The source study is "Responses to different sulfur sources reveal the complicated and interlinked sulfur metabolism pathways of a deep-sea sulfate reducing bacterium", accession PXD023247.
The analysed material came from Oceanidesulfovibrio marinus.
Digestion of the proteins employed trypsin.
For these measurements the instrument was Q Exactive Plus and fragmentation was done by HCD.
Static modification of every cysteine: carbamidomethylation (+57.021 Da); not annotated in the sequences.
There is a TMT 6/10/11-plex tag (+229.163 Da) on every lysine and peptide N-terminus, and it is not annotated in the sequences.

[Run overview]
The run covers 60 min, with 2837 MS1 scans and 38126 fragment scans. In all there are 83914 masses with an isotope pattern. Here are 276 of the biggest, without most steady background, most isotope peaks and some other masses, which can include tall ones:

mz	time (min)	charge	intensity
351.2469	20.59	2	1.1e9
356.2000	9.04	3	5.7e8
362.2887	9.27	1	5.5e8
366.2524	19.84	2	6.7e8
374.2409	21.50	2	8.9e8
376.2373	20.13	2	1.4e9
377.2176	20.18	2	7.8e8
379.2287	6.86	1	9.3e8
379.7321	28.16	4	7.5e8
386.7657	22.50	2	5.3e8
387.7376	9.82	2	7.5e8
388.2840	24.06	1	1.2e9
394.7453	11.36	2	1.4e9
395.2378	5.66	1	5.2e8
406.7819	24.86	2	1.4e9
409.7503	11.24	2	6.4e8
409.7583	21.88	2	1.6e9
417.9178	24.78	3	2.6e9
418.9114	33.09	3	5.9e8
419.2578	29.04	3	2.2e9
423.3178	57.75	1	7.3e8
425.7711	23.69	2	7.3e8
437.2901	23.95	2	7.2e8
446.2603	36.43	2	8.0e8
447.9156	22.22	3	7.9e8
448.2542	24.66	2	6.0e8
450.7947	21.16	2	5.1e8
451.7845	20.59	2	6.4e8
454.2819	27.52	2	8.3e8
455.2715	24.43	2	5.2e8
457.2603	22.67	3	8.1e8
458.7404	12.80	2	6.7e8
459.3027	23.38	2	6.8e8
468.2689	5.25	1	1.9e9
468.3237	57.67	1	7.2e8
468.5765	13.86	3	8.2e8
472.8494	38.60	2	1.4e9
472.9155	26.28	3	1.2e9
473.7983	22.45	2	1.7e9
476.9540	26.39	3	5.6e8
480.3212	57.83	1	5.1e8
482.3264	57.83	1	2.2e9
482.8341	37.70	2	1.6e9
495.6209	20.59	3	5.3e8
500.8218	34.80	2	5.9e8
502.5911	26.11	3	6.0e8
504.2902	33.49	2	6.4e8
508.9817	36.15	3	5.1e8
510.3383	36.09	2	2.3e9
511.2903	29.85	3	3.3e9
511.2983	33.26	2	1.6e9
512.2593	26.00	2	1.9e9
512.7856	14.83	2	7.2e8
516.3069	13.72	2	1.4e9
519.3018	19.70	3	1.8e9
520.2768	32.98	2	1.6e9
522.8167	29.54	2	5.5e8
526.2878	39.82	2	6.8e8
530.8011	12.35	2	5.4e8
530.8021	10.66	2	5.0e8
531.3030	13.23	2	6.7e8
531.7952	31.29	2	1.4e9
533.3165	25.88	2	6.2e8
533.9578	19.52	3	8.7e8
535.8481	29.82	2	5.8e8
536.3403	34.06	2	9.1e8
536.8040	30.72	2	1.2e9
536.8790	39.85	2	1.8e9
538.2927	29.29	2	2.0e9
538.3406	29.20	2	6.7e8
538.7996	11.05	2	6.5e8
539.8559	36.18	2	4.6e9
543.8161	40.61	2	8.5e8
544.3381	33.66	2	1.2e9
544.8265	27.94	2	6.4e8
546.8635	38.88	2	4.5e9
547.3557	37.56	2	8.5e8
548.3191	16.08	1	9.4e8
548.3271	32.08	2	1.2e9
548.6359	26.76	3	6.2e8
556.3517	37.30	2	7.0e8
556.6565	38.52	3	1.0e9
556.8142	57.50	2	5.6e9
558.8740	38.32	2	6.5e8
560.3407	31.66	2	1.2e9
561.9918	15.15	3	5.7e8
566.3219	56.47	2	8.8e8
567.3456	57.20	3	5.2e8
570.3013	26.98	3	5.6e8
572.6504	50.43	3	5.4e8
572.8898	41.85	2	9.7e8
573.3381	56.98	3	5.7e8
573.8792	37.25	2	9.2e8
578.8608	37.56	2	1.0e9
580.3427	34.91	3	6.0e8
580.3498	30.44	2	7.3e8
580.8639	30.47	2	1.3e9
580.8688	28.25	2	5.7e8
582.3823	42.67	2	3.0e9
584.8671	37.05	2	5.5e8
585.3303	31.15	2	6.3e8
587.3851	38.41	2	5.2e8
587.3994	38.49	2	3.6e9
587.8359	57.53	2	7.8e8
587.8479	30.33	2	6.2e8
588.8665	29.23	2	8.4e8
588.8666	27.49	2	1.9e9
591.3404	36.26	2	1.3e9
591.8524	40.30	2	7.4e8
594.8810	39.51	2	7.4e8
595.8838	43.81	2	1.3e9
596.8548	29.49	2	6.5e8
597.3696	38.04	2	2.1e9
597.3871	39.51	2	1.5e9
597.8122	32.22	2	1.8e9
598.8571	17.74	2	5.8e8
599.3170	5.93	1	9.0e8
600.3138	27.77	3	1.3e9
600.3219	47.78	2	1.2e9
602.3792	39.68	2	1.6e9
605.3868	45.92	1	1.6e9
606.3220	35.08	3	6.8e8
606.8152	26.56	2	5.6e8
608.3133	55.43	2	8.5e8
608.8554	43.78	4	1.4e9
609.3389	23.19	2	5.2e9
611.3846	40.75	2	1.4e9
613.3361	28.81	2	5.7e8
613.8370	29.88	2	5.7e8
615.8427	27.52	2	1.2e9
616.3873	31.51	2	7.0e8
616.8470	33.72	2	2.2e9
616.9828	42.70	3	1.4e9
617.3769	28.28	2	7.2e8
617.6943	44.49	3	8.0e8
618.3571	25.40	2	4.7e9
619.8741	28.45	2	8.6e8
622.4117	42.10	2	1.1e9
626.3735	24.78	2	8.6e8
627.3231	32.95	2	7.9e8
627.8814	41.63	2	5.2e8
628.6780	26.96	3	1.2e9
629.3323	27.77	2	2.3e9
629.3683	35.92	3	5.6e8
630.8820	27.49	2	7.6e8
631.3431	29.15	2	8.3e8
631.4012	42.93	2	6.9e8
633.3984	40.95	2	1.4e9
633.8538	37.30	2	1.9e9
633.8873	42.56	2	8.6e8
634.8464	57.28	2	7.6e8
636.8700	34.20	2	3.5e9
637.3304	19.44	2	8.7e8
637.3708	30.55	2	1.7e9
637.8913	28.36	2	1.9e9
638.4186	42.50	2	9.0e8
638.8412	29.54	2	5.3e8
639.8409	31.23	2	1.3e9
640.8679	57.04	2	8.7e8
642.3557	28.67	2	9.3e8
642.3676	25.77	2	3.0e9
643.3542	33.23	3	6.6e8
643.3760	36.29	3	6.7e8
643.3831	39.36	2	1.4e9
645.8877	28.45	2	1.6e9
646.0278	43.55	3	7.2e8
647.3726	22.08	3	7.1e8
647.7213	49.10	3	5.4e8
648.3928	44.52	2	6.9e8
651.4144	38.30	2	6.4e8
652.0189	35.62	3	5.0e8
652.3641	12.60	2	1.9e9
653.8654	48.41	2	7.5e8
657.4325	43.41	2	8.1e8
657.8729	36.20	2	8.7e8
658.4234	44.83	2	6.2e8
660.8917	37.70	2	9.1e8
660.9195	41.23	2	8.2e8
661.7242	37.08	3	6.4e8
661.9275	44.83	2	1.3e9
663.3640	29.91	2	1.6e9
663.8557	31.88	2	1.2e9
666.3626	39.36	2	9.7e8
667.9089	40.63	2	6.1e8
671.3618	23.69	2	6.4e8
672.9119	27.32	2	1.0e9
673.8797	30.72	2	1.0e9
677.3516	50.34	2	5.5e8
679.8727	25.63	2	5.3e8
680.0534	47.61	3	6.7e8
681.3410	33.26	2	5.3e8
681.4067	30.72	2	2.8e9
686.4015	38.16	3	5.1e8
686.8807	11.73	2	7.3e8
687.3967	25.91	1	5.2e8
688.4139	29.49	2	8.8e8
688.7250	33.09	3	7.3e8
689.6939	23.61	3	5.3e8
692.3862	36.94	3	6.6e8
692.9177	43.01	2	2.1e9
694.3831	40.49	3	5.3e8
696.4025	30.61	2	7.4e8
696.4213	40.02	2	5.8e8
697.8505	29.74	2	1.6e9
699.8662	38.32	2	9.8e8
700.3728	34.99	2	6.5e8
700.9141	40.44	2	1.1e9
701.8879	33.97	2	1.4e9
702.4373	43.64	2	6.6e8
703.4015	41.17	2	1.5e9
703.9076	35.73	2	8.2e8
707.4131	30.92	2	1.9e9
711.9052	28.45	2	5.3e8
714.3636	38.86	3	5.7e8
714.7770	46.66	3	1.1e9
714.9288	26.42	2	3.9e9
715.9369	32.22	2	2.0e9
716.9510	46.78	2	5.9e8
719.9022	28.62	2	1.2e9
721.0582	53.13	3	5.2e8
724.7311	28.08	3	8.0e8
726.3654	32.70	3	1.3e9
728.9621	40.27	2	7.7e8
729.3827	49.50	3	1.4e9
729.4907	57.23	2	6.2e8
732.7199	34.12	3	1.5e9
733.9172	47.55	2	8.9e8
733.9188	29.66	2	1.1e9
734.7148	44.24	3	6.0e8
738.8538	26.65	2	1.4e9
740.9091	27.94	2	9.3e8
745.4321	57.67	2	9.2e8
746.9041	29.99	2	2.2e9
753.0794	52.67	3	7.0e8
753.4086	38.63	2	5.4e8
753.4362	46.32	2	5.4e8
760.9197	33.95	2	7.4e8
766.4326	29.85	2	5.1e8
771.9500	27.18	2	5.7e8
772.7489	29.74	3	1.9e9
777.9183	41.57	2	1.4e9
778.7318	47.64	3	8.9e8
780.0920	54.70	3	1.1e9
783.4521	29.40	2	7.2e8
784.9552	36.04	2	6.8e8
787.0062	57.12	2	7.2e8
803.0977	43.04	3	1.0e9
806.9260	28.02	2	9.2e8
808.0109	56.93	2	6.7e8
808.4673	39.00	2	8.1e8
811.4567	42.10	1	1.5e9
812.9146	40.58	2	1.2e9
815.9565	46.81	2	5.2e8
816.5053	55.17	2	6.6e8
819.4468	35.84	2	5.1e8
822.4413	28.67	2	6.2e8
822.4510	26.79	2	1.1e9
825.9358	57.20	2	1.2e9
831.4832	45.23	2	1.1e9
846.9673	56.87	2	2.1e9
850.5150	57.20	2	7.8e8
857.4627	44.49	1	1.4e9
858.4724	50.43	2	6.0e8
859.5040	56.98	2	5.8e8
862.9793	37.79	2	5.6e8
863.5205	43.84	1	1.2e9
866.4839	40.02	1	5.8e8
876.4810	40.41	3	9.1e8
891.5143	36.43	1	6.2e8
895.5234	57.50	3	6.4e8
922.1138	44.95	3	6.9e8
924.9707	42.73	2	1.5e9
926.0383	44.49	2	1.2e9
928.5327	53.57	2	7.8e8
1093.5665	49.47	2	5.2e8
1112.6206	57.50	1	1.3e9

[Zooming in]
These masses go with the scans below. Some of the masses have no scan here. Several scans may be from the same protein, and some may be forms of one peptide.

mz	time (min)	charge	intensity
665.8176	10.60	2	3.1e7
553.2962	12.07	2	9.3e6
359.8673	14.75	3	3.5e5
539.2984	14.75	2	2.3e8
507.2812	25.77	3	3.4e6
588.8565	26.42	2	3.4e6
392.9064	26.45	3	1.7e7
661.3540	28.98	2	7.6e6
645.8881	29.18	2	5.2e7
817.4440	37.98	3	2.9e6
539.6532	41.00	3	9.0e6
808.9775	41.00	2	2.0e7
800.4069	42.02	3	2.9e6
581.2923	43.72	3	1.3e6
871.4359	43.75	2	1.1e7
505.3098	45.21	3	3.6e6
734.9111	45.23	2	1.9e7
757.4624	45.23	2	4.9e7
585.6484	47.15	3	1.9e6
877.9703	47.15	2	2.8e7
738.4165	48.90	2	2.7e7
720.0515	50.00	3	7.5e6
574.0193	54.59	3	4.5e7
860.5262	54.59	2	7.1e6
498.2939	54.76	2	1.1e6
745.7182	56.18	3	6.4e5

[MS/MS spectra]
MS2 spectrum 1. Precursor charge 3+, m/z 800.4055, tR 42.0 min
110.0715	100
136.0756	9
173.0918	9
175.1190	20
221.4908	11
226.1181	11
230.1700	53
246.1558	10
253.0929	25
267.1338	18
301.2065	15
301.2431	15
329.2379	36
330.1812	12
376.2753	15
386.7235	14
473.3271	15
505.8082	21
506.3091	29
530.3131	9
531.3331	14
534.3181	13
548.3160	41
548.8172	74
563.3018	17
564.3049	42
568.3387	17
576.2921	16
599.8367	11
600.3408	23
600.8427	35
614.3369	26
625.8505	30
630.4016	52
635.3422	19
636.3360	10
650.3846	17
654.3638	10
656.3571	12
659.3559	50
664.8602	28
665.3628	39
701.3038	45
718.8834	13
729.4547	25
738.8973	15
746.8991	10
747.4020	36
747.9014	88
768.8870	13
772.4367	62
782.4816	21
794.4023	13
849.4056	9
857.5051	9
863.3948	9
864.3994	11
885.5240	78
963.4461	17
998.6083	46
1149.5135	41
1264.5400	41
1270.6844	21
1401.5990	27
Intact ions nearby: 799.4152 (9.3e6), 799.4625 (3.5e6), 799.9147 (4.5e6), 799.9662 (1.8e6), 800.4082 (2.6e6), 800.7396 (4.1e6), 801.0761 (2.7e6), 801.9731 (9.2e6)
Peak annotations: [(175.1190, "y1+ +R"), (246.1558, "y2+ +A"), (576.2921, "y5+ +GCI"), (849.4056, "y7+ +CL"), (963.4461, "y8+ +N"), (1149.5135, "y10+ +GE"), (1264.5400, "y11+ +D"), (1401.5990, "y12+ +H"), (701.3038, "y12++"), (530.3131, "b3+ +TQA"), (659.3559, "b4+ +E"), (772.4367, "b5+ +I"), (885.5240, "b6+ +L"), (998.6083, "b7+ +I"), (568.3387, "b8++ +H"), (625.8505, "b9++ +D"), (654.3638, "b10++ +G"), (718.8834, "b11++ +E"), (794.4023, "prec-H2O+++"), (110.0715, "imm. H"), (230.1700, "whole tag")]
Candidate peptides:
* TQAEILIHDGENCLGCIAR | 0.99
Protein: succinate dehydrogenase (E8L03_11955, A0ABX6NIT3)

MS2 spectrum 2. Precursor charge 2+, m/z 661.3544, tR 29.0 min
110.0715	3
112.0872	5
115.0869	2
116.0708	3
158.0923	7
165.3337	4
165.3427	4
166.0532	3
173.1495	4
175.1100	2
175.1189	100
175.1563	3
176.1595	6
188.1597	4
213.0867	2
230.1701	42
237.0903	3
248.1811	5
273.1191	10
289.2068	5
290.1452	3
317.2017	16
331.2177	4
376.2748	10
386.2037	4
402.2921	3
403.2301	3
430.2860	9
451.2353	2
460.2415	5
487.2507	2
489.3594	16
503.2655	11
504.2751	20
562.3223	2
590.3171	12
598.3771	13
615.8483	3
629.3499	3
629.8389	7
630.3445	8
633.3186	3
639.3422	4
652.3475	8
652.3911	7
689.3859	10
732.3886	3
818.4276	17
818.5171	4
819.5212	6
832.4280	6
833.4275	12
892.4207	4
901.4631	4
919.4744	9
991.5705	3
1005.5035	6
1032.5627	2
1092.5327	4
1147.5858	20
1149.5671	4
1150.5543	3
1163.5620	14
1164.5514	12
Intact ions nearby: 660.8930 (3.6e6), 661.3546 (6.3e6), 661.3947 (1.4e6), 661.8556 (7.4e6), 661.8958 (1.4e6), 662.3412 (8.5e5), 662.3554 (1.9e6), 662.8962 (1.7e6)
Peak annotations: [(175.1189, "y1+ +R"), (290.1452, "y2+ +D"), (403.2301, "y3+ +L"), (504.2751, "y4+ +T"), (633.3186, "y5+ +E"), (732.3886, "y6+ +V"), (892.4207, "y7+ +C"), (1005.5035, "y8+ +L"), (317.2017, "b1+ +S"), (430.2860, "b2+ +L"), (590.3171, "b3+ +C"), (689.3859, "b4+ +V"), (818.4276, "b5+ +E"), (919.4744, "b6+ +T"), (1032.5627, "b7+ +L"), (1147.5858, "b8+ +D"), (158.0923, "y1-NH3+"), (273.1191, "y2-NH3+"), (386.2037, "y3-NH3+"), (487.2507, "y4-NH3+"), (901.4631, "b6-H2O+"), (289.2068, "a1+"), (402.2921, "a2+"), (562.3223, "a3+"), (652.3475, "prec-H2O++"), (112.0872, "imm. R-NH3"), (230.1701, "whole tag")]
Candidate peptides:
* SLCVETLDR | 0.99
Protein: CBS domain-containing protein (DQK91_06255, A0A6P1ZJS4)

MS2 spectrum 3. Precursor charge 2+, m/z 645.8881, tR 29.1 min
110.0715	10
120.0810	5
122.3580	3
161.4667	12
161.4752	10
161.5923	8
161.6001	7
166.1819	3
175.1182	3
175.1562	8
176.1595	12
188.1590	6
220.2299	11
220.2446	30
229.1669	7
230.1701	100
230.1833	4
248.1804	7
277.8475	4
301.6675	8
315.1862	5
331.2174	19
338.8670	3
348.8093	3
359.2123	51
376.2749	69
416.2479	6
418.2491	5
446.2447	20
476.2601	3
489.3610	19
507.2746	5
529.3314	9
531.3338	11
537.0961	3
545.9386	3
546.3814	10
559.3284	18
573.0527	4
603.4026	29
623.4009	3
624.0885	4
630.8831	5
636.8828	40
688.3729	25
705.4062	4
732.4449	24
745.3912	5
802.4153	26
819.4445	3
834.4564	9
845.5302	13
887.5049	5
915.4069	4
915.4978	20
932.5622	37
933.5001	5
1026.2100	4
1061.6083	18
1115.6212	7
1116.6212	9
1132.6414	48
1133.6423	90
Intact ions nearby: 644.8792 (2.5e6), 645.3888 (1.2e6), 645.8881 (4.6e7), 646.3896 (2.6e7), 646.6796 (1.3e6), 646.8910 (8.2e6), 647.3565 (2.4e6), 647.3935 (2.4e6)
Peak annotations: [(376.2749, "y1+ +K"), (489.3610, "y2+ +L"), (603.4026, "y3+ +N"), (732.4449, "y4+ +E"), (845.5302, "y5+ +L"), (932.5622, "y6+ +S"), (359.2123, "b1+ +E"), (446.2447, "b2+ +S"), (559.3284, "b3+ +L"), (688.3729, "b4+ +E"), (802.4153, "b5+ +N"), (915.4978, "b6+ +L"), (331.2174, "a1+"), (418.2491, "a2+"), (531.3338, "a3+"), (887.5049, "a6+"), (636.8828, "prec-H2O++"), (230.1701, "whole tag")]
Candidate peptides:
* ESLENLK | 0.85
Protein: succinate dehydrogenase (E8L03_11955, A0ABX6NIT3)

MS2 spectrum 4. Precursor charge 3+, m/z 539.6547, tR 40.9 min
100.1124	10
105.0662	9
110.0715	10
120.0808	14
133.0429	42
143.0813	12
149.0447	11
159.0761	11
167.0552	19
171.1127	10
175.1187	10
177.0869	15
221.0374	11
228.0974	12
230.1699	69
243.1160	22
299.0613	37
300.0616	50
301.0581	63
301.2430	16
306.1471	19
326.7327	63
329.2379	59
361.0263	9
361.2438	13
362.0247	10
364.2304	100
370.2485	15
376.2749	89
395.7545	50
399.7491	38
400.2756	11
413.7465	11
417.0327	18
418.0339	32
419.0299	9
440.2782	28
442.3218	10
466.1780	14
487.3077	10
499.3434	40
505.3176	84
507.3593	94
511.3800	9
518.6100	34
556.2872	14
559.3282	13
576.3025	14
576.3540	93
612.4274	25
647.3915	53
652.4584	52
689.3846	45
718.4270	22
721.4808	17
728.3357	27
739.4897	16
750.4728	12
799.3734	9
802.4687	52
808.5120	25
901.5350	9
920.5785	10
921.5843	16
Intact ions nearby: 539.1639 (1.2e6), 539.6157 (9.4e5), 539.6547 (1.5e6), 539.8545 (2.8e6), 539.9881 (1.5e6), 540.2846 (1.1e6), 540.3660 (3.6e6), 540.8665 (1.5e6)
Peak annotations: [(376.2749, "y1+ +K"), (505.3176, "y2+ +E"), (576.3540, "y3+ +A"), (647.3915, "y4+ +A"), (718.4270, "y5+ +A"), (329.2379, "b1+ +V"), (652.4584, "b4+ +PLI"), (739.4897, "b5+ +S"), (487.3077, "y2-H2O+"), (559.3282, "y3-NH3+"), (721.4808, "b5-H2O+"), (301.2430, "a1+"), (511.3800, "a3+"), (133.0429, "imm. C(cam)"), (230.1699, "whole tag")]
Candidate peptides:
* VPLISCAAAEK | 0.98
Protein: ABC transporter substrate-binding protein (E8L03_09815, A0ABX6NHM9)

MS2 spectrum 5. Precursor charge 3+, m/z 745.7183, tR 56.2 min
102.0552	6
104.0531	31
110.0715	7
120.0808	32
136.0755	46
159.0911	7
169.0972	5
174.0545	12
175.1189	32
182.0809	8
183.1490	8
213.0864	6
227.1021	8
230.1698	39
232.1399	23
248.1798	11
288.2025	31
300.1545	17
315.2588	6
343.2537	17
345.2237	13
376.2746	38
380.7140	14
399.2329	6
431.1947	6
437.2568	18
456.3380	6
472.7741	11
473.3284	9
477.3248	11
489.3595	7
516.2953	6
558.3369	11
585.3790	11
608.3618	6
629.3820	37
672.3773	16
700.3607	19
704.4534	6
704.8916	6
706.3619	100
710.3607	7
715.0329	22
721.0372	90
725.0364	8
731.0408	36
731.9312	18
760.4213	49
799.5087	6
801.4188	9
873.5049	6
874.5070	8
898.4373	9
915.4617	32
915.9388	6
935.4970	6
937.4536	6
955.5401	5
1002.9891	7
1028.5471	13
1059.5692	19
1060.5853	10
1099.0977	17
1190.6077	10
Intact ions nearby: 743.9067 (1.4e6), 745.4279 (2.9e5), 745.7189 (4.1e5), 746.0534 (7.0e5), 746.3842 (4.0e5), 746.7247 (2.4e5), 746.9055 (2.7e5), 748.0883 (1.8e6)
Peak annotations: [(175.1189, "y1+ +R"), (232.1399, "y2+ +G"), (345.2237, "y3+ +L"), (558.3369, "y6+ +GGV"), (672.3773, "y7+ +N"), (801.4188, "y8+ +E"), (915.4617, "y9+ +N"), (1028.5471, "y10+ +I"), (516.2953, "b3+ +NTA"), (629.3820, "b4+ +L"), (760.4213, "b5+ +M"), (873.5049, "b6+ +L"), (1059.5692, "b8+ +AD"), (898.4373, "y9-NH3+"), (937.4536, "y18-NH3++"), (300.1545, "internal LAD"), (431.1947, "internal MLAD"), (102.0552, "imm. E"), (104.0531, "imm. M"), (230.1698, "whole tag"), (874.5070, "b6+ iso1")]
Candidate peptides:
* NTALMLADM[+15.9949]INENGGVLGR isolated at M+1 | 0.90
Protein: ABC transporter substrate-binding protein (E8L03_09815, A0ABX6NHM9)

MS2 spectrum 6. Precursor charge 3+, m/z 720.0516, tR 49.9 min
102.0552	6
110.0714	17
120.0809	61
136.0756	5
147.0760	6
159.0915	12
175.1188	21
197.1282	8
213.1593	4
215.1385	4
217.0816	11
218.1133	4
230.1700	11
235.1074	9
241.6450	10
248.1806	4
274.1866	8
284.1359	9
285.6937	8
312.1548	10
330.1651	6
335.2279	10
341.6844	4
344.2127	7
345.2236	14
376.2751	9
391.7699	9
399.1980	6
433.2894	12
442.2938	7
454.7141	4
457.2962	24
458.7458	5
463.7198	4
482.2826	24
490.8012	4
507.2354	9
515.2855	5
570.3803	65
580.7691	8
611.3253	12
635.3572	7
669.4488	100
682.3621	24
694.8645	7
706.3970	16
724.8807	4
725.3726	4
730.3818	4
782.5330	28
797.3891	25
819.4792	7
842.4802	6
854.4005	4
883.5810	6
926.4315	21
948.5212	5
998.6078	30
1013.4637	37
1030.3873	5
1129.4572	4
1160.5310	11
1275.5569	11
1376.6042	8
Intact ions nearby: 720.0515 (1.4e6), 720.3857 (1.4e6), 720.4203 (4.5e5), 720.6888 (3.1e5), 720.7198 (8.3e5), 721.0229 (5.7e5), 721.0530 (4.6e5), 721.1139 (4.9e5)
Peak annotations: [(175.1188, "y1+ +R"), (274.1866, "y2+ +V"), (345.2236, "y3+ +A"), (482.2826, "y4+ +H"), (241.6450, "y4++"), (611.3253, "y5+ +E"), (682.3621, "y6+ +A"), (341.6844, "y6++"), (797.3891, "y7+ +D"), (399.1980, "y7++"), (926.4315, "y8+ +E"), (463.7198, "y8++"), (1013.4637, "y9+ +S"), (507.2354, "y9++"), (1160.5310, "y10+ +F"), (580.7691, "y10++"), (1275.5569, "y11+ +D"), (1376.6042, "y12+ +T"), (344.2127, "b1+ +N"), (457.2962, "b2+ +L"), (570.3803, "b3+ +L"), (669.4488, "b4+ +V"), (782.5330, "b5+ +L"), (883.5810, "b6+ +T"), (998.6078, "b7+ +D"), (454.7141, "y8-H2O++"), (197.1282, "internal LT-H2O"), (213.1593, "internal LV"), (215.1385, "internal LT"), (217.0816, "internal TD"), (235.1074, "internal FS"), (312.1548, "internal LTD-H2O"), (330.1651, "internal LTD"), (102.0552, "imm. E"), (110.0714, "imm. H"), (120.0809, "imm. F"), (230.1700, "whole tag")]
Candidate peptides:
* NLLVLTDFSEDAEHAVR | 0.99
Protein: Universal stress protein (E8L03_13975, A0ABX6NJS2)

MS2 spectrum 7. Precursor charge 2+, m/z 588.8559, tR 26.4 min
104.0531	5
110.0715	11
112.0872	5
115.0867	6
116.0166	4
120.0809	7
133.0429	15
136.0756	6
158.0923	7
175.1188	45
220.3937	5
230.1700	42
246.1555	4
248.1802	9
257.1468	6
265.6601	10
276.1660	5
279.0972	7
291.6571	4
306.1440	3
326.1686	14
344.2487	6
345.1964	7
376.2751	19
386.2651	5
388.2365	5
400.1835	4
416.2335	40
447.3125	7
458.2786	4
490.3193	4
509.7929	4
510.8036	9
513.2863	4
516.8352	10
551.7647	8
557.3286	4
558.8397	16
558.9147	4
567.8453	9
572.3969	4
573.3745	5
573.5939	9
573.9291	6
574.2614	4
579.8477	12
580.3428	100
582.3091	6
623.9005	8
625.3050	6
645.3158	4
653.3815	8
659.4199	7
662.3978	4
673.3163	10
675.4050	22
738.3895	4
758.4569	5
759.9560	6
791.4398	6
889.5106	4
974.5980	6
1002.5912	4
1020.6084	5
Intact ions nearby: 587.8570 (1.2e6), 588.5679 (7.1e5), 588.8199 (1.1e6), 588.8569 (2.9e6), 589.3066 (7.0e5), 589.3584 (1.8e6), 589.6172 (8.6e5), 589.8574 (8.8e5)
Peak annotations: [(175.1188, "y1+ +R"), (662.3978, "y5+"), (791.4398, "y6+ +E"), (388.2365, "b4++"), (889.5106, "b5+ +N"), (1002.5912, "b6+ +L"), (158.0923, "y1-NH3+"), (974.5980, "a6+"), (579.8477, "prec-H2O++"), (580.3428, "prec-NH3++"), (112.0872, "imm. R-NH3"), (120.0809, "imm. F"), (230.1700, "whole tag")]
Candidate peptides:
* REFLNLR | 0.95
Protein: CBS domain-containing protein (DQK91_06255, A0A6P1ZJS4)

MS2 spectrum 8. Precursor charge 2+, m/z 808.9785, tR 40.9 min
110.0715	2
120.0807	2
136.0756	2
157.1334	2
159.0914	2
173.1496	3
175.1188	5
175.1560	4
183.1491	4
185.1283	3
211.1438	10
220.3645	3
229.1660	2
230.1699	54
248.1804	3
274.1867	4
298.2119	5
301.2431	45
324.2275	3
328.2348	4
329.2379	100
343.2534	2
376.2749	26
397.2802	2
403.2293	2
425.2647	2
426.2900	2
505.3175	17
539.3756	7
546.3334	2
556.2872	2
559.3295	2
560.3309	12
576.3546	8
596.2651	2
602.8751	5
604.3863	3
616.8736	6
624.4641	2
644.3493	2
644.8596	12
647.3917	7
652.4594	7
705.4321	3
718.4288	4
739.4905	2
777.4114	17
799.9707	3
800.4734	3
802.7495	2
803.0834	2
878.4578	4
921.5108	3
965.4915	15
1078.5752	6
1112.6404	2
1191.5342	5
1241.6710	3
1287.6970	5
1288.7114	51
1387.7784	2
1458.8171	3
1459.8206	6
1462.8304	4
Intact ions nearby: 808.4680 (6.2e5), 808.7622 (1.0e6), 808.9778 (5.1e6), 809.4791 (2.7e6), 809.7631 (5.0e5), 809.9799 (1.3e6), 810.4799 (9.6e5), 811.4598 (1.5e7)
The same neutral mass as scan 4, at another charge and at about the same time. Shared peaks include that scan's b1+, b4+, b5+, y1+, y2+, y3+, y4+ and y5+.
Peak annotations: [(376.2749, "y1+ +K"), (505.3175, "y2+ +E"), (576.3546, "y3+ +A"), (647.3917, "y4+ +A"), (718.4288, "y5+ +A"), (878.4578, "y6+ +C"), (965.4915, "y7+ +S"), (1078.5752, "y8+ +I"), (1288.7114, "y10+ +PL"), (644.8596, "y10++"), (329.2379, "b1+ +V"), (426.2900, "b2+ +P"), (539.3756, "b3+ +L"), (652.4594, "b4+ +I"), (739.4905, "b5+ +S"), (1112.6404, "b9+"), (1241.6710, "b10+ +E"), (559.3295, "y3-NH3+"), (301.2431, "a1+"), (624.4641, "a4+"), (799.9707, "prec-H2O++"), (183.1491, "internal PL-CO"), (211.1438, "internal PL"), (324.2275, "internal PLI"), (230.1699, "whole tag"), (800.4734, "prec-H2O++ iso1")]
Candidate peptides:
* VPLISCAAAEK | 0.99
Protein: ABC transporter substrate-binding protein (E8L03_09815, A0ABX6NHM9)

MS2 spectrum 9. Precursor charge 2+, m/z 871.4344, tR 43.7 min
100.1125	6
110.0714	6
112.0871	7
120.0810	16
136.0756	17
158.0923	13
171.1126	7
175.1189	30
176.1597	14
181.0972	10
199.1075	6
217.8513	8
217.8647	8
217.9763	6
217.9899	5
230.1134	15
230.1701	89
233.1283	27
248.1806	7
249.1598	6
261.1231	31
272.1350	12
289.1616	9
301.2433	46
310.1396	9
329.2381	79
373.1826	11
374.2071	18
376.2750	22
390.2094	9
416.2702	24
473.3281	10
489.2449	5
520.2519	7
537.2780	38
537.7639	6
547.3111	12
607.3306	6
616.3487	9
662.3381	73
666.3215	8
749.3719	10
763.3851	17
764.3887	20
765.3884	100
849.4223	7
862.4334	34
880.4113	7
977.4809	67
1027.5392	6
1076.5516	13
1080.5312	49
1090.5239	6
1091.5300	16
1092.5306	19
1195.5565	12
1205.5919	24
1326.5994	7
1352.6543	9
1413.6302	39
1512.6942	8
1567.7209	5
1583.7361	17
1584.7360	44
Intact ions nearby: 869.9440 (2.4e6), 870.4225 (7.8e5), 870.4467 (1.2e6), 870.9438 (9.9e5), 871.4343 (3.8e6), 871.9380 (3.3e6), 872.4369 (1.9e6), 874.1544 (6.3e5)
Peak annotations: [(175.1189, "y1+ +R"), (289.1616, "y3+ +GG"), (390.2094, "y4+ +T"), (537.2780, "y5+ +F"), (666.3215, "y6+ +E"), (765.3884, "y7+ +V"), (880.4113, "y8+ +D"), (1080.5312, "y10+ +SL"), (1195.5565, "y11+ +D"), (1326.5994, "y12+ +M"), (1413.6302, "y13+ +S"), (329.2381, "b1+ +V"), (416.2702, "b2+ +S"), (547.3111, "b3+ +M"), (662.3381, "b4+ +D"), (749.3719, "b5+ +S"), (977.4809, "b7+ +LD"), (1076.5516, "b8+ +V"), (1205.5919, "b9+ +E"), (1352.6543, "b10+ +F"), (158.0923, "y1-NH3+"), (272.1350, "y3-NH3+"), (373.1826, "y4-NH3+"), (520.2519, "y5-NH3+"), (301.2433, "a1+"), (862.4334, "prec-H2O++"), (112.0871, "imm. R-NH3"), (120.0810, "imm. F"), (230.1701, "whole tag")]
Candidate peptides:
* VSMDSLDVEFTGGR | 0.99
Protein: TraR/DksA family transcriptional regulator (E8L03_10905, A0ABX6NI46)

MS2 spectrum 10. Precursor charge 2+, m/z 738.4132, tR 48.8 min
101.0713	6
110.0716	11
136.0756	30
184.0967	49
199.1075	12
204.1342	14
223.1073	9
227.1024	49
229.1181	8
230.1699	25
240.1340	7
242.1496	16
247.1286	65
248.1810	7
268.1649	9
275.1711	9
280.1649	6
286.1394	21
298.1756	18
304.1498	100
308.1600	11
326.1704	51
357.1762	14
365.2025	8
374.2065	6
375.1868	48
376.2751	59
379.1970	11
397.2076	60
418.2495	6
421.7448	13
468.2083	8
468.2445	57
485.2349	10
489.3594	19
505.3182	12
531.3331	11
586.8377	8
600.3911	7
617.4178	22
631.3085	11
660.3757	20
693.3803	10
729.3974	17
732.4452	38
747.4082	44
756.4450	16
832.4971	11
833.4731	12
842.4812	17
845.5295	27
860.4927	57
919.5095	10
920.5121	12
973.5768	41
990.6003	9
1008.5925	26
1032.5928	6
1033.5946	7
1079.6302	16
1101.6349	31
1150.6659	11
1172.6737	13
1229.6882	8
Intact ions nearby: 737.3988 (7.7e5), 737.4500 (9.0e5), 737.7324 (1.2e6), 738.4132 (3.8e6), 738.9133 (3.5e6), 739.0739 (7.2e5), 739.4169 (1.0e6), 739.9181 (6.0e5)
Peak annotations: none made
Candidate peptides: unassigned

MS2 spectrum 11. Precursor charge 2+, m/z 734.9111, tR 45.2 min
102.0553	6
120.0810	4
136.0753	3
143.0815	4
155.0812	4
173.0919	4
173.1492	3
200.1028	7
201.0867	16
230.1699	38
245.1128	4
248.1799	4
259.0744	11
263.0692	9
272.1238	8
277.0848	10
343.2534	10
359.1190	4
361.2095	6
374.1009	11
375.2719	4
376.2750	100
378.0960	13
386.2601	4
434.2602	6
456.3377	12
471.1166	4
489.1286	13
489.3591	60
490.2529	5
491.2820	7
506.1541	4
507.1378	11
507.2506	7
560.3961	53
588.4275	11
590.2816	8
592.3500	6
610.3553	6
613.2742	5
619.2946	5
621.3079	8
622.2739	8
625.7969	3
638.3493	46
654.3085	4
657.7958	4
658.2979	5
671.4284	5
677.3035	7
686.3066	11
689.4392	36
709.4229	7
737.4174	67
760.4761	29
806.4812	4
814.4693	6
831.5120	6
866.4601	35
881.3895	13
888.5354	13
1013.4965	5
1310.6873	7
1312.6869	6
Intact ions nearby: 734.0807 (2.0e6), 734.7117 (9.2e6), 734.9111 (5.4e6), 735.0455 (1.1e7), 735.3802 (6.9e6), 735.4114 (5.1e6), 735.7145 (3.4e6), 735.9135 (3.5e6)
Peak annotations: [(376.2750, "y1+ +K"), (489.3591, "y2+ +L"), (588.4275, "y3+ +V"), (361.2095, "b1+ +M"), (490.2529, "b2+ +E"), (619.2946, "b3+ +E"), (881.3895, "b5+ +FD"), (102.0553, "imm. E"), (120.0810, "imm. F"), (230.1699, "whole tag")]
Candidate peptides:
* MEEFDVLK | 0.99
Protein: CBS domain-containing protein (DQK91_06255, A0A6P1ZJS4)
Looks chimeric with: GFGFVEM[+15.9949]DDAGAAEAIK, 3+, precursor 734.71. Ions: b2+ 434.2602, b3+ 491.2820, y3+ 560.3961, b4+ 638.3493, y4+ 689.4392, b5+ 737.4174, y5+ 760.4761, y6+ 831.5120, b6+ 866.4601, y7+ 888.5354, b7+ 1013.4965

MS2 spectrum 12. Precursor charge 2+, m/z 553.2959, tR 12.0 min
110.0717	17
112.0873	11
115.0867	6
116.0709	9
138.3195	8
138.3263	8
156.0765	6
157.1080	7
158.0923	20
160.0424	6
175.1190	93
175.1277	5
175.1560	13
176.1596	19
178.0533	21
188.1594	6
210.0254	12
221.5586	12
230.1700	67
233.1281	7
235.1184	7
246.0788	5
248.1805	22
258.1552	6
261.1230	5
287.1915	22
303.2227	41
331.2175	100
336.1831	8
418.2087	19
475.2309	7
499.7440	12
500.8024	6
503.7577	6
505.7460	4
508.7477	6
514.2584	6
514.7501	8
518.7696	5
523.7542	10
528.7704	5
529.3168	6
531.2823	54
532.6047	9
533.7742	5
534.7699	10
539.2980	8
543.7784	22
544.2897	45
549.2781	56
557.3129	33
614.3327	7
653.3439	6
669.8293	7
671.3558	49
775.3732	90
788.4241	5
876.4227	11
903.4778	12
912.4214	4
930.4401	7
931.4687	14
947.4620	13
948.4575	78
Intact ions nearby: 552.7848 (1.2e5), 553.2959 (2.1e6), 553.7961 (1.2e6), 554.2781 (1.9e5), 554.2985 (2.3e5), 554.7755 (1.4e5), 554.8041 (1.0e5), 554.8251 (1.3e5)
Peak annotations: [(175.1190, "y1+ +R"), (549.2781, "y5+"), (775.3732, "y7+ +PE"), (331.2175, "b1+ +T"), (557.3129, "b3+ +PE"), (614.3327, "b4+ +G"), (671.3558, "b5+ +G"), (931.4687, "b7+ +PY"), (157.1080, "y1-H2O+"), (158.0923, "y1-NH3+"), (418.2087, "y3-NH3+"), (475.2309, "y4-NH3+"), (539.2980, "b3-H2O+"), (653.3439, "b5-H2O+"), (303.2227, "a1+"), (529.3168, "a3+"), (903.4778, "a7+"), (544.2897, "prec-H2O++"), (233.1281, "internal PY-CO"), (261.1230, "internal PY"), (112.0873, "imm. R-NH3"), (230.1700, "whole tag")]
Candidate peptides:
* TPEGGPYR | 0.98
Protein: Flagellar basal-body rod protein FlgC (flgC, A0A6P1ZBQ4)

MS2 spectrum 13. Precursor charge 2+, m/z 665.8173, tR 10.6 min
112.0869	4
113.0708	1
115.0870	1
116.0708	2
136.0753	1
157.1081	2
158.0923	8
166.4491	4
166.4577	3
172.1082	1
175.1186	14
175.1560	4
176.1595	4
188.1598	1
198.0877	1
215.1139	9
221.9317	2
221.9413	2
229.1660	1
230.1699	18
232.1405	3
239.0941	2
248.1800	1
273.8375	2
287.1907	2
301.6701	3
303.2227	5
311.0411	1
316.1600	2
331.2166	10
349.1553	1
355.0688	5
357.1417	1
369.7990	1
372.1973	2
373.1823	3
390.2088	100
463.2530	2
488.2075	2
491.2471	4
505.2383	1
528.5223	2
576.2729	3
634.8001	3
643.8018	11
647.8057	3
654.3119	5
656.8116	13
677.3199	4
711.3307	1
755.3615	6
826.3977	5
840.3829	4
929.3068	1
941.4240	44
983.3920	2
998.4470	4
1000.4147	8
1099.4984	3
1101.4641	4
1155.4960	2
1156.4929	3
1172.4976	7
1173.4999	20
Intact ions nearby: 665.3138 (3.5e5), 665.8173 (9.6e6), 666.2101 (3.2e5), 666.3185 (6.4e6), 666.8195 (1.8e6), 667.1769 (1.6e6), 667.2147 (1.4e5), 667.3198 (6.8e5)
Peak annotations: [(175.1186, "y1+ +R"), (232.1405, "y2+ +G"), (390.2088, "y4+ +GT"), (505.2383, "y5+ +D"), (576.2729, "y6+ +A"), (677.3199, "y7+ +T"), (840.3829, "y8+ +Y"), (1000.4147, "y9+ +C"), (331.2166, "b1+ +T"), (491.2471, "b2+ +C"), (654.3119, "b3+ +Y"), (755.3615, "b4+ +T"), (826.3977, "b5+ +A"), (941.4240, "b6+ +D"), (998.4470, "b7+ +G"), (1099.4984, "b8+ +T"), (157.1081, "y1-H2O+"), (158.0923, "y1-NH3+"), (215.1139, "y2-NH3+"), (316.1600, "y3-NH3+"), (372.1973, "y4-H2O+"), (373.1823, "y4-NH3+"), (488.2075, "y5-NH3+"), (983.3920, "y9-NH3+"), (303.2227, "a1+"), (463.2530, "a2+"), (656.8116, "prec-H2O++"), (112.0869, "imm. R-NH3"), (136.0753, "imm. Y"), (230.1699, "whole tag")]
Candidate peptides:
* TCYTADGTGR | 0.99
Protein: succinate dehydrogenase (E8L03_11955, A0ABX6NIT3)

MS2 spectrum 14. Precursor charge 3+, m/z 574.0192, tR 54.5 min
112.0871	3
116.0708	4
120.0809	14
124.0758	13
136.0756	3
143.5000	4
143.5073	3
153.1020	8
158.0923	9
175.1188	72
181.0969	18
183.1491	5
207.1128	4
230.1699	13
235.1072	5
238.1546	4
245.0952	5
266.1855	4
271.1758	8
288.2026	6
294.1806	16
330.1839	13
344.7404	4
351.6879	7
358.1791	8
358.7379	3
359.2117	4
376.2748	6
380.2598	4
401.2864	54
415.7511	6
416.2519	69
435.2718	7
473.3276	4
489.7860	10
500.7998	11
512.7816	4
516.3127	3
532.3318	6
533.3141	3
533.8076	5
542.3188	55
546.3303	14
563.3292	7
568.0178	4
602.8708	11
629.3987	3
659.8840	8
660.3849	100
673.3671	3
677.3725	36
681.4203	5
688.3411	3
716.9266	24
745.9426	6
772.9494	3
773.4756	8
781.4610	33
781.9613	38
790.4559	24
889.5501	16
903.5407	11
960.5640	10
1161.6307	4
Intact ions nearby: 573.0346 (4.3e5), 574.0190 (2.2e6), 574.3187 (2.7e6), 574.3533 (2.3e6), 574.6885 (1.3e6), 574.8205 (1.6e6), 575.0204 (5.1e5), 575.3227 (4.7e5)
Peak annotations: [(175.1188, "y1+ +R"), (288.2026, "y2+ +L"), (401.2864, "y3+ +L"), (516.3127, "y4+ +D"), (629.3987, "y5+ +L"), (889.5501, "y7+ +FL"), (681.4203, "y9++ +KD"), (359.2117, "b1+ +E"), (358.7379, "b2++ +K"), (416.2519, "b3++ +D"), (489.7860, "b4++ +F"), (546.3303, "b5++ +L"), (602.8708, "b6++ +L"), (660.3849, "b7++ +D"), (716.9266, "b8++ +L"), (158.0923, "y1-NH3+"), (271.1758, "y2-NH3+"), (568.0178, "prec-H2O+++"), (112.0871, "imm. R-NH3"), (120.0809, "imm. F"), (230.1699, "whole tag")]
Candidate peptides:
* EKDFLLDLLR | 0.99
Protein: CBS domain-containing protein (DQK91_06255, A0A6P1ZJS4)

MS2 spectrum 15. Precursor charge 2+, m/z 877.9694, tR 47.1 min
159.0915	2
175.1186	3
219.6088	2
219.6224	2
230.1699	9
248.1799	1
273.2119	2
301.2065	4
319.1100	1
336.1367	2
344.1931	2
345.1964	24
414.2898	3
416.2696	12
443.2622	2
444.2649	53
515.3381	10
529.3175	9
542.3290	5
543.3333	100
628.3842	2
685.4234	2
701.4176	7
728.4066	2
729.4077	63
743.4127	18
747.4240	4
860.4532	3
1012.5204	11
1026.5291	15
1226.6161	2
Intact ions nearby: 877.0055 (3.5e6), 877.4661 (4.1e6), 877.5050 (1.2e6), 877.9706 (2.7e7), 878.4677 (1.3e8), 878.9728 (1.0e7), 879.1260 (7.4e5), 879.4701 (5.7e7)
Peak annotations: [(175.1186, "y1+ +R"), (729.4077, "y6+"), (1012.5204, "y9+ +PAD"), (1226.6161, "y11+ +VD"), (301.2065, "b1+ +A"), (414.2898, "b2+ +L"), (529.3175, "b3+ +D"), (628.3842, "b4+ +V"), (743.4127, "b5+ +D"), (1026.5291, "b8+ +PAD"), (273.2119, "a1+"), (159.0915, "imm. W"), (230.1699, "whole tag")]
Candidate peptides:
* ALDVDPADPSLWAR | 0.99
Protein: O-antigen ligase family protein (E8L03_20195, A0ABX6NN92)

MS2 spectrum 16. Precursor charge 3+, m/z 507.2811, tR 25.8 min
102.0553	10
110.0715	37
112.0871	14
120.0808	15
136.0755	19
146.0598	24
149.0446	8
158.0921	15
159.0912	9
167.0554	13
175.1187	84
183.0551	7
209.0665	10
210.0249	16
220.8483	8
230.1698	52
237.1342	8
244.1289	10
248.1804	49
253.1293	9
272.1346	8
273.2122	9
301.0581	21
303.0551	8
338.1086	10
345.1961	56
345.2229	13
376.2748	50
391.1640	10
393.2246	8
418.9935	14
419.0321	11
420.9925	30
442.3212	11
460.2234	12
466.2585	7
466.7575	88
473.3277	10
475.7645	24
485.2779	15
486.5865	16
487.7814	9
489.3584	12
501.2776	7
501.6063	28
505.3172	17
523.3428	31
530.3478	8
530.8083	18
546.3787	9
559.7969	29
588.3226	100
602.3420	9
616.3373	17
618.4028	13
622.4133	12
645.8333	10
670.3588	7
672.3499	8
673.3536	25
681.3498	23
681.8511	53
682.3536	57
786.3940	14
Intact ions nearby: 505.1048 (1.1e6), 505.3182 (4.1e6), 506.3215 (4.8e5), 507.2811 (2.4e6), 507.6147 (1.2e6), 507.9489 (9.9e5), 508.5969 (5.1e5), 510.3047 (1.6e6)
Peak annotations: [(175.1187, "y1+ +R"), (588.3226, "y4+ +WLN"), (530.8083, "y6++ +KD"), (345.1961, "b1+ +N[+0.9840]"), (460.2234, "b2+ +D"), (466.7575, "b4++ +KD"), (559.7969, "b5++ +W"), (616.3373, "b6++ +L"), (673.3536, "b7++ +N"), (158.0921, "y1-NH3+"), (272.1346, "y2-NH3+"), (501.2776, "prec-H2O+++"), (501.6063, "prec-NH3+++"), (112.0871, "imm. R-NH3"), (159.0912, "imm. W"), (230.1698, "whole tag")]
Candidate peptides:
* N[+0.9840]DKDWLNR | 0.98
Protein: succinate dehydrogenase (E8L03_11955, A0ABX6NIT3)

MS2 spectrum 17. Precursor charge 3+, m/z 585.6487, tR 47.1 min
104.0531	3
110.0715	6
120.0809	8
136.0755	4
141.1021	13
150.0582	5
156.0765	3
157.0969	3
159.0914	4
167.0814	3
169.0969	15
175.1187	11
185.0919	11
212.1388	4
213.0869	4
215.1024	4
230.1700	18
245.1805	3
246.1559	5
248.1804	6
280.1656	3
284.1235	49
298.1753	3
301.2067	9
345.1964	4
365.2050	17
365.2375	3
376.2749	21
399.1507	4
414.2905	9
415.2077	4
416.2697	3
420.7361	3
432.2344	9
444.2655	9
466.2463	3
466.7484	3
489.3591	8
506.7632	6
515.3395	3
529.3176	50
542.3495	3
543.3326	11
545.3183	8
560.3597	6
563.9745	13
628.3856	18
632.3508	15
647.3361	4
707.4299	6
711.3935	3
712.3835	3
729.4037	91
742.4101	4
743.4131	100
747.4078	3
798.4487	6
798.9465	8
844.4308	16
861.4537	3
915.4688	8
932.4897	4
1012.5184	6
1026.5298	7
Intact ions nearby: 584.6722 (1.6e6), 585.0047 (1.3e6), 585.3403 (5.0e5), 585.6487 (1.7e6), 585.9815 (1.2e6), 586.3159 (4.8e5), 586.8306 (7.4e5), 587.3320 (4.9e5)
Same neutral mass as scan 15, in a different charge state and at about the same time. Recurring here: that scan's b2+, b3+, b4+, b5+, b8+, y1+, y6+ and y9+.
Peak annotations: [(175.1187, "y1+ +R"), (246.1559, "y2+ +A"), (432.2344, "y3+ +W"), (545.3183, "y4+ +L"), (632.3508, "y5+ +S"), (729.4037, "y6+ +P"), (365.2050, "y6++"), (844.4308, "y7+ +D"), (915.4688, "y8+ +A"), (1012.5184, "y9+ +P"), (506.7632, "y9++"), (301.2067, "b1+ +A"), (414.2905, "b2+ +L"), (529.3176, "b3+ +D"), (628.3856, "b4+ +V"), (743.4131, "b5+ +D"), (1026.5298, "b8+ +PAD"), (415.2077, "y3-NH3+"), (711.3935, "y6-H2O+"), (712.3835, "y6-NH3+"), (141.1021, "internal PA-CO"), (157.0969, "internal PS-CO"), (167.0814, "internal PS-H2O"), (169.0969, "internal PA"), (185.0919, "internal PS"), (213.0869, "internal DP"), (215.1024, "internal DV"), (280.1656, "internal PSL-H2O"), (284.1235, "internal DPA"), (298.1753, "internal PSL"), (399.1507, "internal DPAD"), (159.0914, "imm. W"), (230.1700, "whole tag")]
Candidate peptides:
* ALDVDPADPSLWAR | 0.99
Protein: O-antigen ligase family protein (E8L03_20195, A0ABX6NN92)

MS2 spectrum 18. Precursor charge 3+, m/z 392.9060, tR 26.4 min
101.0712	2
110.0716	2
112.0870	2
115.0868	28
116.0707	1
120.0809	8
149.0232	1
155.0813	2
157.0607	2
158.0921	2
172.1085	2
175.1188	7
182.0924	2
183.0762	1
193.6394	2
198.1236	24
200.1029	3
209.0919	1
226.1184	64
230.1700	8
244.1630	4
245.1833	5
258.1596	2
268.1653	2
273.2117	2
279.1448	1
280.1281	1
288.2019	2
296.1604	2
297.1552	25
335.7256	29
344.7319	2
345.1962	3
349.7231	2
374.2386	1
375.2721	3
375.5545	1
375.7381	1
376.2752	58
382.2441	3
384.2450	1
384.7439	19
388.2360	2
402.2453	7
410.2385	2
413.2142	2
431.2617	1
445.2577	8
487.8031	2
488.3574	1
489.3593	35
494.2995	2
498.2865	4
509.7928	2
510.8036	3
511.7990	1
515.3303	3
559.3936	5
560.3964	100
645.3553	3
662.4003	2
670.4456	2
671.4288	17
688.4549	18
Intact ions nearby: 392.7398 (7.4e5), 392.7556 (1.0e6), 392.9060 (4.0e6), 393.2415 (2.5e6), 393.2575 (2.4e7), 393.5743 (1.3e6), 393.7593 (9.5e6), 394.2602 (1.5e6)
Same neutral mass as scan 7, in a different charge state and at about the same time. Shared peaks include scan 7's b4++, y1+ and y5+.
Peak annotations: [(175.1188, "y1+ +R"), (288.2019, "y2+ +L"), (402.2453, "y3+ +N"), (515.3303, "y4+ +L"), (662.4003, "y5+ +F"), (193.6394, "b1++ +R"), (258.1596, "b2++ +E"), (388.2360, "b4++ +FL"), (445.2577, "b5++ +N"), (158.0921, "y1-NH3+"), (498.2865, "b2-NH3+"), (645.3553, "b3-NH3+"), (112.0870, "imm. R-NH3"), (120.0809, "imm. F"), (230.1700, "whole tag")]
Candidate peptides:
* REFLNLR | 0.90
Protein: CBS domain-containing protein (DQK91_06255, A0A6P1ZJS4)

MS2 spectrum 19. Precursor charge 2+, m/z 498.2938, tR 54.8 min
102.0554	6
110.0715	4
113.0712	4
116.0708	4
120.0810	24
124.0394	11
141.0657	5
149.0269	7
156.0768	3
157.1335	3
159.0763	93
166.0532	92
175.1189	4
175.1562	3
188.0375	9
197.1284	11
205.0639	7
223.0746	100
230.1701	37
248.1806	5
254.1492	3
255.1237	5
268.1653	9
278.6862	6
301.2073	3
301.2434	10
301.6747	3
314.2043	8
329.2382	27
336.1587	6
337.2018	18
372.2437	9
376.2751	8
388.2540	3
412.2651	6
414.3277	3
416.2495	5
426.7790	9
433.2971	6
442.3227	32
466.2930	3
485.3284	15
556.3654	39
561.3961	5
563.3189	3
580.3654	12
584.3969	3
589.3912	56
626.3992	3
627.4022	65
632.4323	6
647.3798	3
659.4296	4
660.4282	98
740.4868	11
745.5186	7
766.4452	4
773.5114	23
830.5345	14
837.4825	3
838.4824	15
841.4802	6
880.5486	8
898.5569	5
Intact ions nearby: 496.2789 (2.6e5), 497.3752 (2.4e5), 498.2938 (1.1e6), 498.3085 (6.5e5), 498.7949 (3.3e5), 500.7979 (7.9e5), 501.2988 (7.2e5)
Peak annotations: [(166.0532, "y1+ +M[+15.9949]"), (223.0746, "y2+ +G"), (336.1587, "y3+ +L"), (329.2382, "b1+ +V"), (442.3227, "b2+ +L"), (589.3912, "b3+ +F"), (660.4282, "b4+ +A"), (773.5114, "b5+ +L"), (830.5345, "b6+ +G"), (102.0554, "y1-CH4SO+"), (159.0763, "y2-CH4SO+"), (205.0639, "y2-H2O+"), (301.2434, "a1+"), (414.3277, "a2+"), (561.3961, "a3+"), (632.4323, "a4+"), (745.5186, "a5+"), (466.2930, "prec-CH4SO++"), (120.0810, "imm. F"), (230.1701, "whole tag")]
Candidate peptides:
* VLFALGM[+15.9949] | 0.99
Protein: CBS domain-containing protein (DQK91_06255, A0A6P1ZJS4)

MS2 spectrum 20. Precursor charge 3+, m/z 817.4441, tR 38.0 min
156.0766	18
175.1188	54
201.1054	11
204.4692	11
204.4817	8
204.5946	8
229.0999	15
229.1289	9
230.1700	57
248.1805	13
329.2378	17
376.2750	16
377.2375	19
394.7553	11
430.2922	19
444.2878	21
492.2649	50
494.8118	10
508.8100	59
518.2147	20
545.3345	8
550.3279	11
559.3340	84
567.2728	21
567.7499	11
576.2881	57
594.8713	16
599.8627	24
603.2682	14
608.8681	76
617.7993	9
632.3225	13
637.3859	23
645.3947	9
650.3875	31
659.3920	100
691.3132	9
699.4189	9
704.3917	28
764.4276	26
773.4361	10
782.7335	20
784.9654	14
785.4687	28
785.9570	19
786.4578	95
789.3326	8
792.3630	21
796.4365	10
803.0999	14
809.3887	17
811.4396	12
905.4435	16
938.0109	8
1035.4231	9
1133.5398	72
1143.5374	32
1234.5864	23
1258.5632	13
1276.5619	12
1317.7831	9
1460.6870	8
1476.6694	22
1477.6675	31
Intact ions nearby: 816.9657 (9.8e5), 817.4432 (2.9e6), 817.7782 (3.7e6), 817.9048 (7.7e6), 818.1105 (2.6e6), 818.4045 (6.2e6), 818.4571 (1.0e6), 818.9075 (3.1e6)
Peak annotations: [(175.1188, "y1+ +R"), (576.2881, "y5+"), (691.3132, "y6+ +D"), (792.3630, "y7+ +T"), (905.4435, "y8+ +L"), (1133.5398, "y10+ +PM"), (567.2728, "y10++"), (1234.5864, "y11+ +T"), (617.7993, "y11++"), (394.7553, "b3++ +KNS"), (444.2878, "b4++ +V"), (508.8100, "b5++ +E"), (559.3340, "b6++ +T"), (608.8681, "b7++ +V"), (1317.7831, "b8+ +T"), (659.3920, "b8++"), (773.4361, "b10++ +PM"), (938.0109, "b13++ +LTD"), (550.3279, "b6-H2O++"), (599.8627, "b7-H2O++"), (650.3875, "b8-H2O++"), (764.4276, "b10-H2O++"), (811.4396, "prec-H2O+++"), (201.1054, "internal PM-CO"), (229.0999, "internal PM"), (230.1700, "whole tag")]
Candidate peptides:
* KNSVETVTPMLTDGGTWR | 0.99
Protein: DUF4019 domain-containing protein (E8L03_13935, A0ABX6NH82)

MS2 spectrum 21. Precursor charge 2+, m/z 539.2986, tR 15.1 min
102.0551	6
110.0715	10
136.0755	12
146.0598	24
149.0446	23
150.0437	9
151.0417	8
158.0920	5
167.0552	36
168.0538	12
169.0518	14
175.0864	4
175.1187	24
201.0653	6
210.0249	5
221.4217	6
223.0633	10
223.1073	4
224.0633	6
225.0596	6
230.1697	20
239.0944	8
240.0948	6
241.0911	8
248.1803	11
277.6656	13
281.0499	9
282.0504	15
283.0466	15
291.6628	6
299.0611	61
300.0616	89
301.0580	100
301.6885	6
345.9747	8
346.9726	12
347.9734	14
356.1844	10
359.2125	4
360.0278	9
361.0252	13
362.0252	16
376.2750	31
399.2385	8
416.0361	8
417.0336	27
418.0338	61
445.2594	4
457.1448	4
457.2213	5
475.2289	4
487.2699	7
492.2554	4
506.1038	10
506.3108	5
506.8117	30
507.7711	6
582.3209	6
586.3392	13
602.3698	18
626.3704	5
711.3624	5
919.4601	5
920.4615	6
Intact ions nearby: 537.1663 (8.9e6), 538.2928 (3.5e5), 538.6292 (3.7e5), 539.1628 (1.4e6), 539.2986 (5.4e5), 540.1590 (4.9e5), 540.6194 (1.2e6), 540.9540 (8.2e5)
Peak annotations: [(175.1187, "y1+ +R"), (492.2554, "y4+ +PYG"), (359.2125, "b1+ +E"), (487.2699, "b2+ +Q"), (586.3392, "b3+ +V"), (158.0920, "y1-NH3+"), (475.2289, "y4-NH3+"), (102.0551, "imm. E"), (136.0755, "imm. Y"), (230.1697, "whole tag")]
Candidate peptides:
* EQVPYGR | 0.90
Protein: Uncharacterized protein (E8L03_10370, A0ABX6NFD8)

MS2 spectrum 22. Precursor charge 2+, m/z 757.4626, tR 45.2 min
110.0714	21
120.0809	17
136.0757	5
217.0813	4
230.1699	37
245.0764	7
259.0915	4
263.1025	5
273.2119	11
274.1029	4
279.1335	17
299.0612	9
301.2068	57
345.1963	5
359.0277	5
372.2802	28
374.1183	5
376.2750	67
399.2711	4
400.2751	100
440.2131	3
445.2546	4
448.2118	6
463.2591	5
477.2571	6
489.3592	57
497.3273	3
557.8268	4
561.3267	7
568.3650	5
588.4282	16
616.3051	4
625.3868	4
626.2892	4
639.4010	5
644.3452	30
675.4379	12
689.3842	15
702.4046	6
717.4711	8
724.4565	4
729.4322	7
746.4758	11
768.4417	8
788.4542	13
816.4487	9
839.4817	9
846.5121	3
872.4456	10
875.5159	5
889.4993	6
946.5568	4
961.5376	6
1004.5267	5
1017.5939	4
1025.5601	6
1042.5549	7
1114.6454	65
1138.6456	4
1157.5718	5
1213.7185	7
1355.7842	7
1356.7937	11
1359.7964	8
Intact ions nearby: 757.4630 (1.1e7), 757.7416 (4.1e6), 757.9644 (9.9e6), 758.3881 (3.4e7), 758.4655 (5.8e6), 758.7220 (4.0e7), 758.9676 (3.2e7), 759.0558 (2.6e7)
Peak annotations: [(376.2750, "y1+ +K"), (489.3592, "y2+ +L"), (675.4379, "y3+ +W"), (746.4758, "y4+ +A"), (875.5159, "y5+ +E"), (946.5568, "y6+ +A"), (1017.5939, "y7+ +A"), (1114.6454, "y8+ +P"), (557.8268, "y8++"), (1213.7185, "y9+ +V"), (301.2068, "b1+ +A"), (400.2751, "b2+ +V"), (497.3273, "b3+ +P"), (568.3650, "b4+ +A"), (639.4010, "b5+ +A"), (768.4417, "b6+ +E"), (839.4817, "b7+ +A"), (1025.5601, "b8+ +W"), (1138.6456, "b9+ +L"), (273.2119, "a1+"), (372.2802, "a2+"), (440.2131, "internal PAAEA"), (626.2892, "internal PAAEAW"), (230.1699, "whole tag")]
Candidate peptides:
* AVPAAEAWLK | 0.99
Protein: DUF4019 domain-containing protein (E8L03_13935, A0ABX6NH82)

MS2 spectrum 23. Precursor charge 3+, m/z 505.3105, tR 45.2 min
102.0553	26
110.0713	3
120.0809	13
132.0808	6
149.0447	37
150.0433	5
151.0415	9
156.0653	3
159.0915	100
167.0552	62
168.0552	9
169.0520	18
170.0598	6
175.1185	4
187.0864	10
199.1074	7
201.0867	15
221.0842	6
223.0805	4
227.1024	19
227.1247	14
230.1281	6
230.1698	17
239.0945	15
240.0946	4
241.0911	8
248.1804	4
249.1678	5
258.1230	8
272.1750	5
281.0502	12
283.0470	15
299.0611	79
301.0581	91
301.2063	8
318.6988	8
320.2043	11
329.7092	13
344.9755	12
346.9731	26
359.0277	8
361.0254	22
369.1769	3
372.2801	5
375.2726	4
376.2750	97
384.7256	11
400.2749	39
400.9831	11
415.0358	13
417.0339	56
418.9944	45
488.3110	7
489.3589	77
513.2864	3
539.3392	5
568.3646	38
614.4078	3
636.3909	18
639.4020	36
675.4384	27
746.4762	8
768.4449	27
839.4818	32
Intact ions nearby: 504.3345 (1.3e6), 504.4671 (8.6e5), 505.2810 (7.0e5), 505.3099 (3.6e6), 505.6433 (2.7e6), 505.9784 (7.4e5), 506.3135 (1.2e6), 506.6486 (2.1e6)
The same neutral mass as scan 22, at another charge and at about the same time. Recurring here: scan 22's b4+, b5+, b6+, b7+, y1+, y2+, y3+ and y4+.
Peak annotations: [(376.2750, "y1+ +K"), (489.3589, "y2+ +L"), (675.4384, "y3+ +W"), (746.4762, "y4+ +A"), (301.2063, "b1+ +A"), (400.2749, "b2+ +V"), (568.3646, "b4+ +PA"), (639.4020, "b5+ +A"), (768.4449, "b6+ +E"), (839.4818, "b7+ +A"), (329.7092, "y3-NH3++"), (372.2801, "a2+"), (369.1769, "internal PAAE"), (102.0553, "imm. E"), (159.0915, "imm. W"), (230.1698, "whole tag")]
Candidate peptides:
* AVPAAEAWLK | 0.99
Protein: DUF4019 domain-containing protein (E8L03_13935, A0ABX6NH82)

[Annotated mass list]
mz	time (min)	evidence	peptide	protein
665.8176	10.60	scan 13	TCYTADGTGR	succinate dehydrogenase (A0ABX6NIT3)
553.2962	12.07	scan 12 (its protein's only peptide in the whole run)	TPEGGPYR	flgC (rests on one peptide)
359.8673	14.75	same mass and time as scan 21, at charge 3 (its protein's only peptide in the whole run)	EQVPYGR	Uncharacterized protein (A0ABX6NFD8) (rests on one peptide)
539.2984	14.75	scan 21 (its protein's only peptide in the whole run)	EQVPYGR	Uncharacterized protein (A0ABX6NFD8) (rests on one peptide)
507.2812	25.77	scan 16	N[+0.9840]DKDWLNR	succinate dehydrogenase (A0ABX6NIT3)
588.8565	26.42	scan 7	REFLNLR	CBS domain-containing protein (A0A6P1ZJS4)
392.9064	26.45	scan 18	REFLNLR	CBS domain-containing protein (A0A6P1ZJS4)
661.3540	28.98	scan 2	SLCVETLDR	CBS domain-containing protein (A0A6P1ZJS4)
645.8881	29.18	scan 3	ESLENLK	succinate dehydrogenase (A0ABX6NIT3)
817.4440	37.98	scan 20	KNSVETVTPMLTDGGTWR	DUF4019 domain-containing protein (A0ABX6NH82)
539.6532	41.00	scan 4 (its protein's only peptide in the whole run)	VPLISCAAAEK	ABC transporter substrate-binding protein (A0ABX6NHM9) (rests on one peptide)
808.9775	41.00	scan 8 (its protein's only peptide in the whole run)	VPLISCAAAEK	ABC transporter substrate-binding protein (A0ABX6NHM9) (rests on one peptide)
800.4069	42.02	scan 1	TQAEILIHDGENCLGCIAR	succinate dehydrogenase (A0ABX6NIT3)
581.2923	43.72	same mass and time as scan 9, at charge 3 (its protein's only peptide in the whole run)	VSMDSLDVEFTGGR	TraR/DksA family transcriptional regulator (A0ABX6NI46) (rests on one peptide)
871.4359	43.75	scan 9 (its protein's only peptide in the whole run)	VSMDSLDVEFTGGR	TraR/DksA family transcriptional regulator (A0ABX6NI46) (rests on one peptide)
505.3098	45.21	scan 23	AVPAAEAWLK	DUF4019 domain-containing protein (A0ABX6NH82)
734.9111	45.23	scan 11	MEEFDVLK	CBS domain-containing protein (A0A6P1ZJS4)
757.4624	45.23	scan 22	AVPAAEAWLK	DUF4019 domain-containing protein (A0ABX6NH82)
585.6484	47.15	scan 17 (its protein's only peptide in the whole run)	ALDVDPADPSLWAR	O-antigen ligase family protein (A0ABX6NN92) (rests on one peptide)
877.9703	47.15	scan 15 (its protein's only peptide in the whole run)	ALDVDPADPSLWAR	O-antigen ligase family protein (A0ABX6NN92) (rests on one peptide)
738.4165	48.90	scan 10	unlabelled	-
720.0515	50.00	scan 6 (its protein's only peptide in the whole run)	NLLVLTDFSEDAEHAVR	Universal stress protein (A0ABX6NJS2) (rests on one peptide)
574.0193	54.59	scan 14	EKDFLLDLLR	CBS domain-containing protein (A0A6P1ZJS4)
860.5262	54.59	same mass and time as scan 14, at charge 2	EKDFLLDLLR	CBS domain-containing protein (A0A6P1ZJS4)
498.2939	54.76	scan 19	VLFALGM[+15.9949]	CBS domain-containing protein (A0A6P1ZJS4)
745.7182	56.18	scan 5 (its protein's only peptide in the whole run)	NTALMLADM[+15.9949]INENGGVLGR isolated at M+1	ABC transporter substrate-binding protein (A0ABX6NHM9) (rests on one peptide)

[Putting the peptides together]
- Scans 1, 3, 13 and 16: 4 peptides of succinate dehydrogenase (E8L03_11955, A0ABX6NIT3). These scans cover residues 149-158, 179-197, 558-565 and 617-623 of its 629 residues.
- Scans 2, 7, 11, 14, 18 and 19: 5 peptides of CBS domain-containing protein (DQK91_06255, A0A6P1ZJS4). These scans cover residues 259-265, 699-716 and 785-800 of its 917 residues.
- Scans 4, 5 and 8: 2 peptides of ABC transporter substrate-binding protein (E8L03_09815, A0ABX6NHM9). These scans cover residues 46-64 and 117-127 of its 378 residues.
- Scans 20, 22 and 23: 2 peptides of DUF4019 domain-containing protein (E8L03_13935, A0ABX6NH82). These scans cover residues 49-58 and 134-151 of its 158 residues.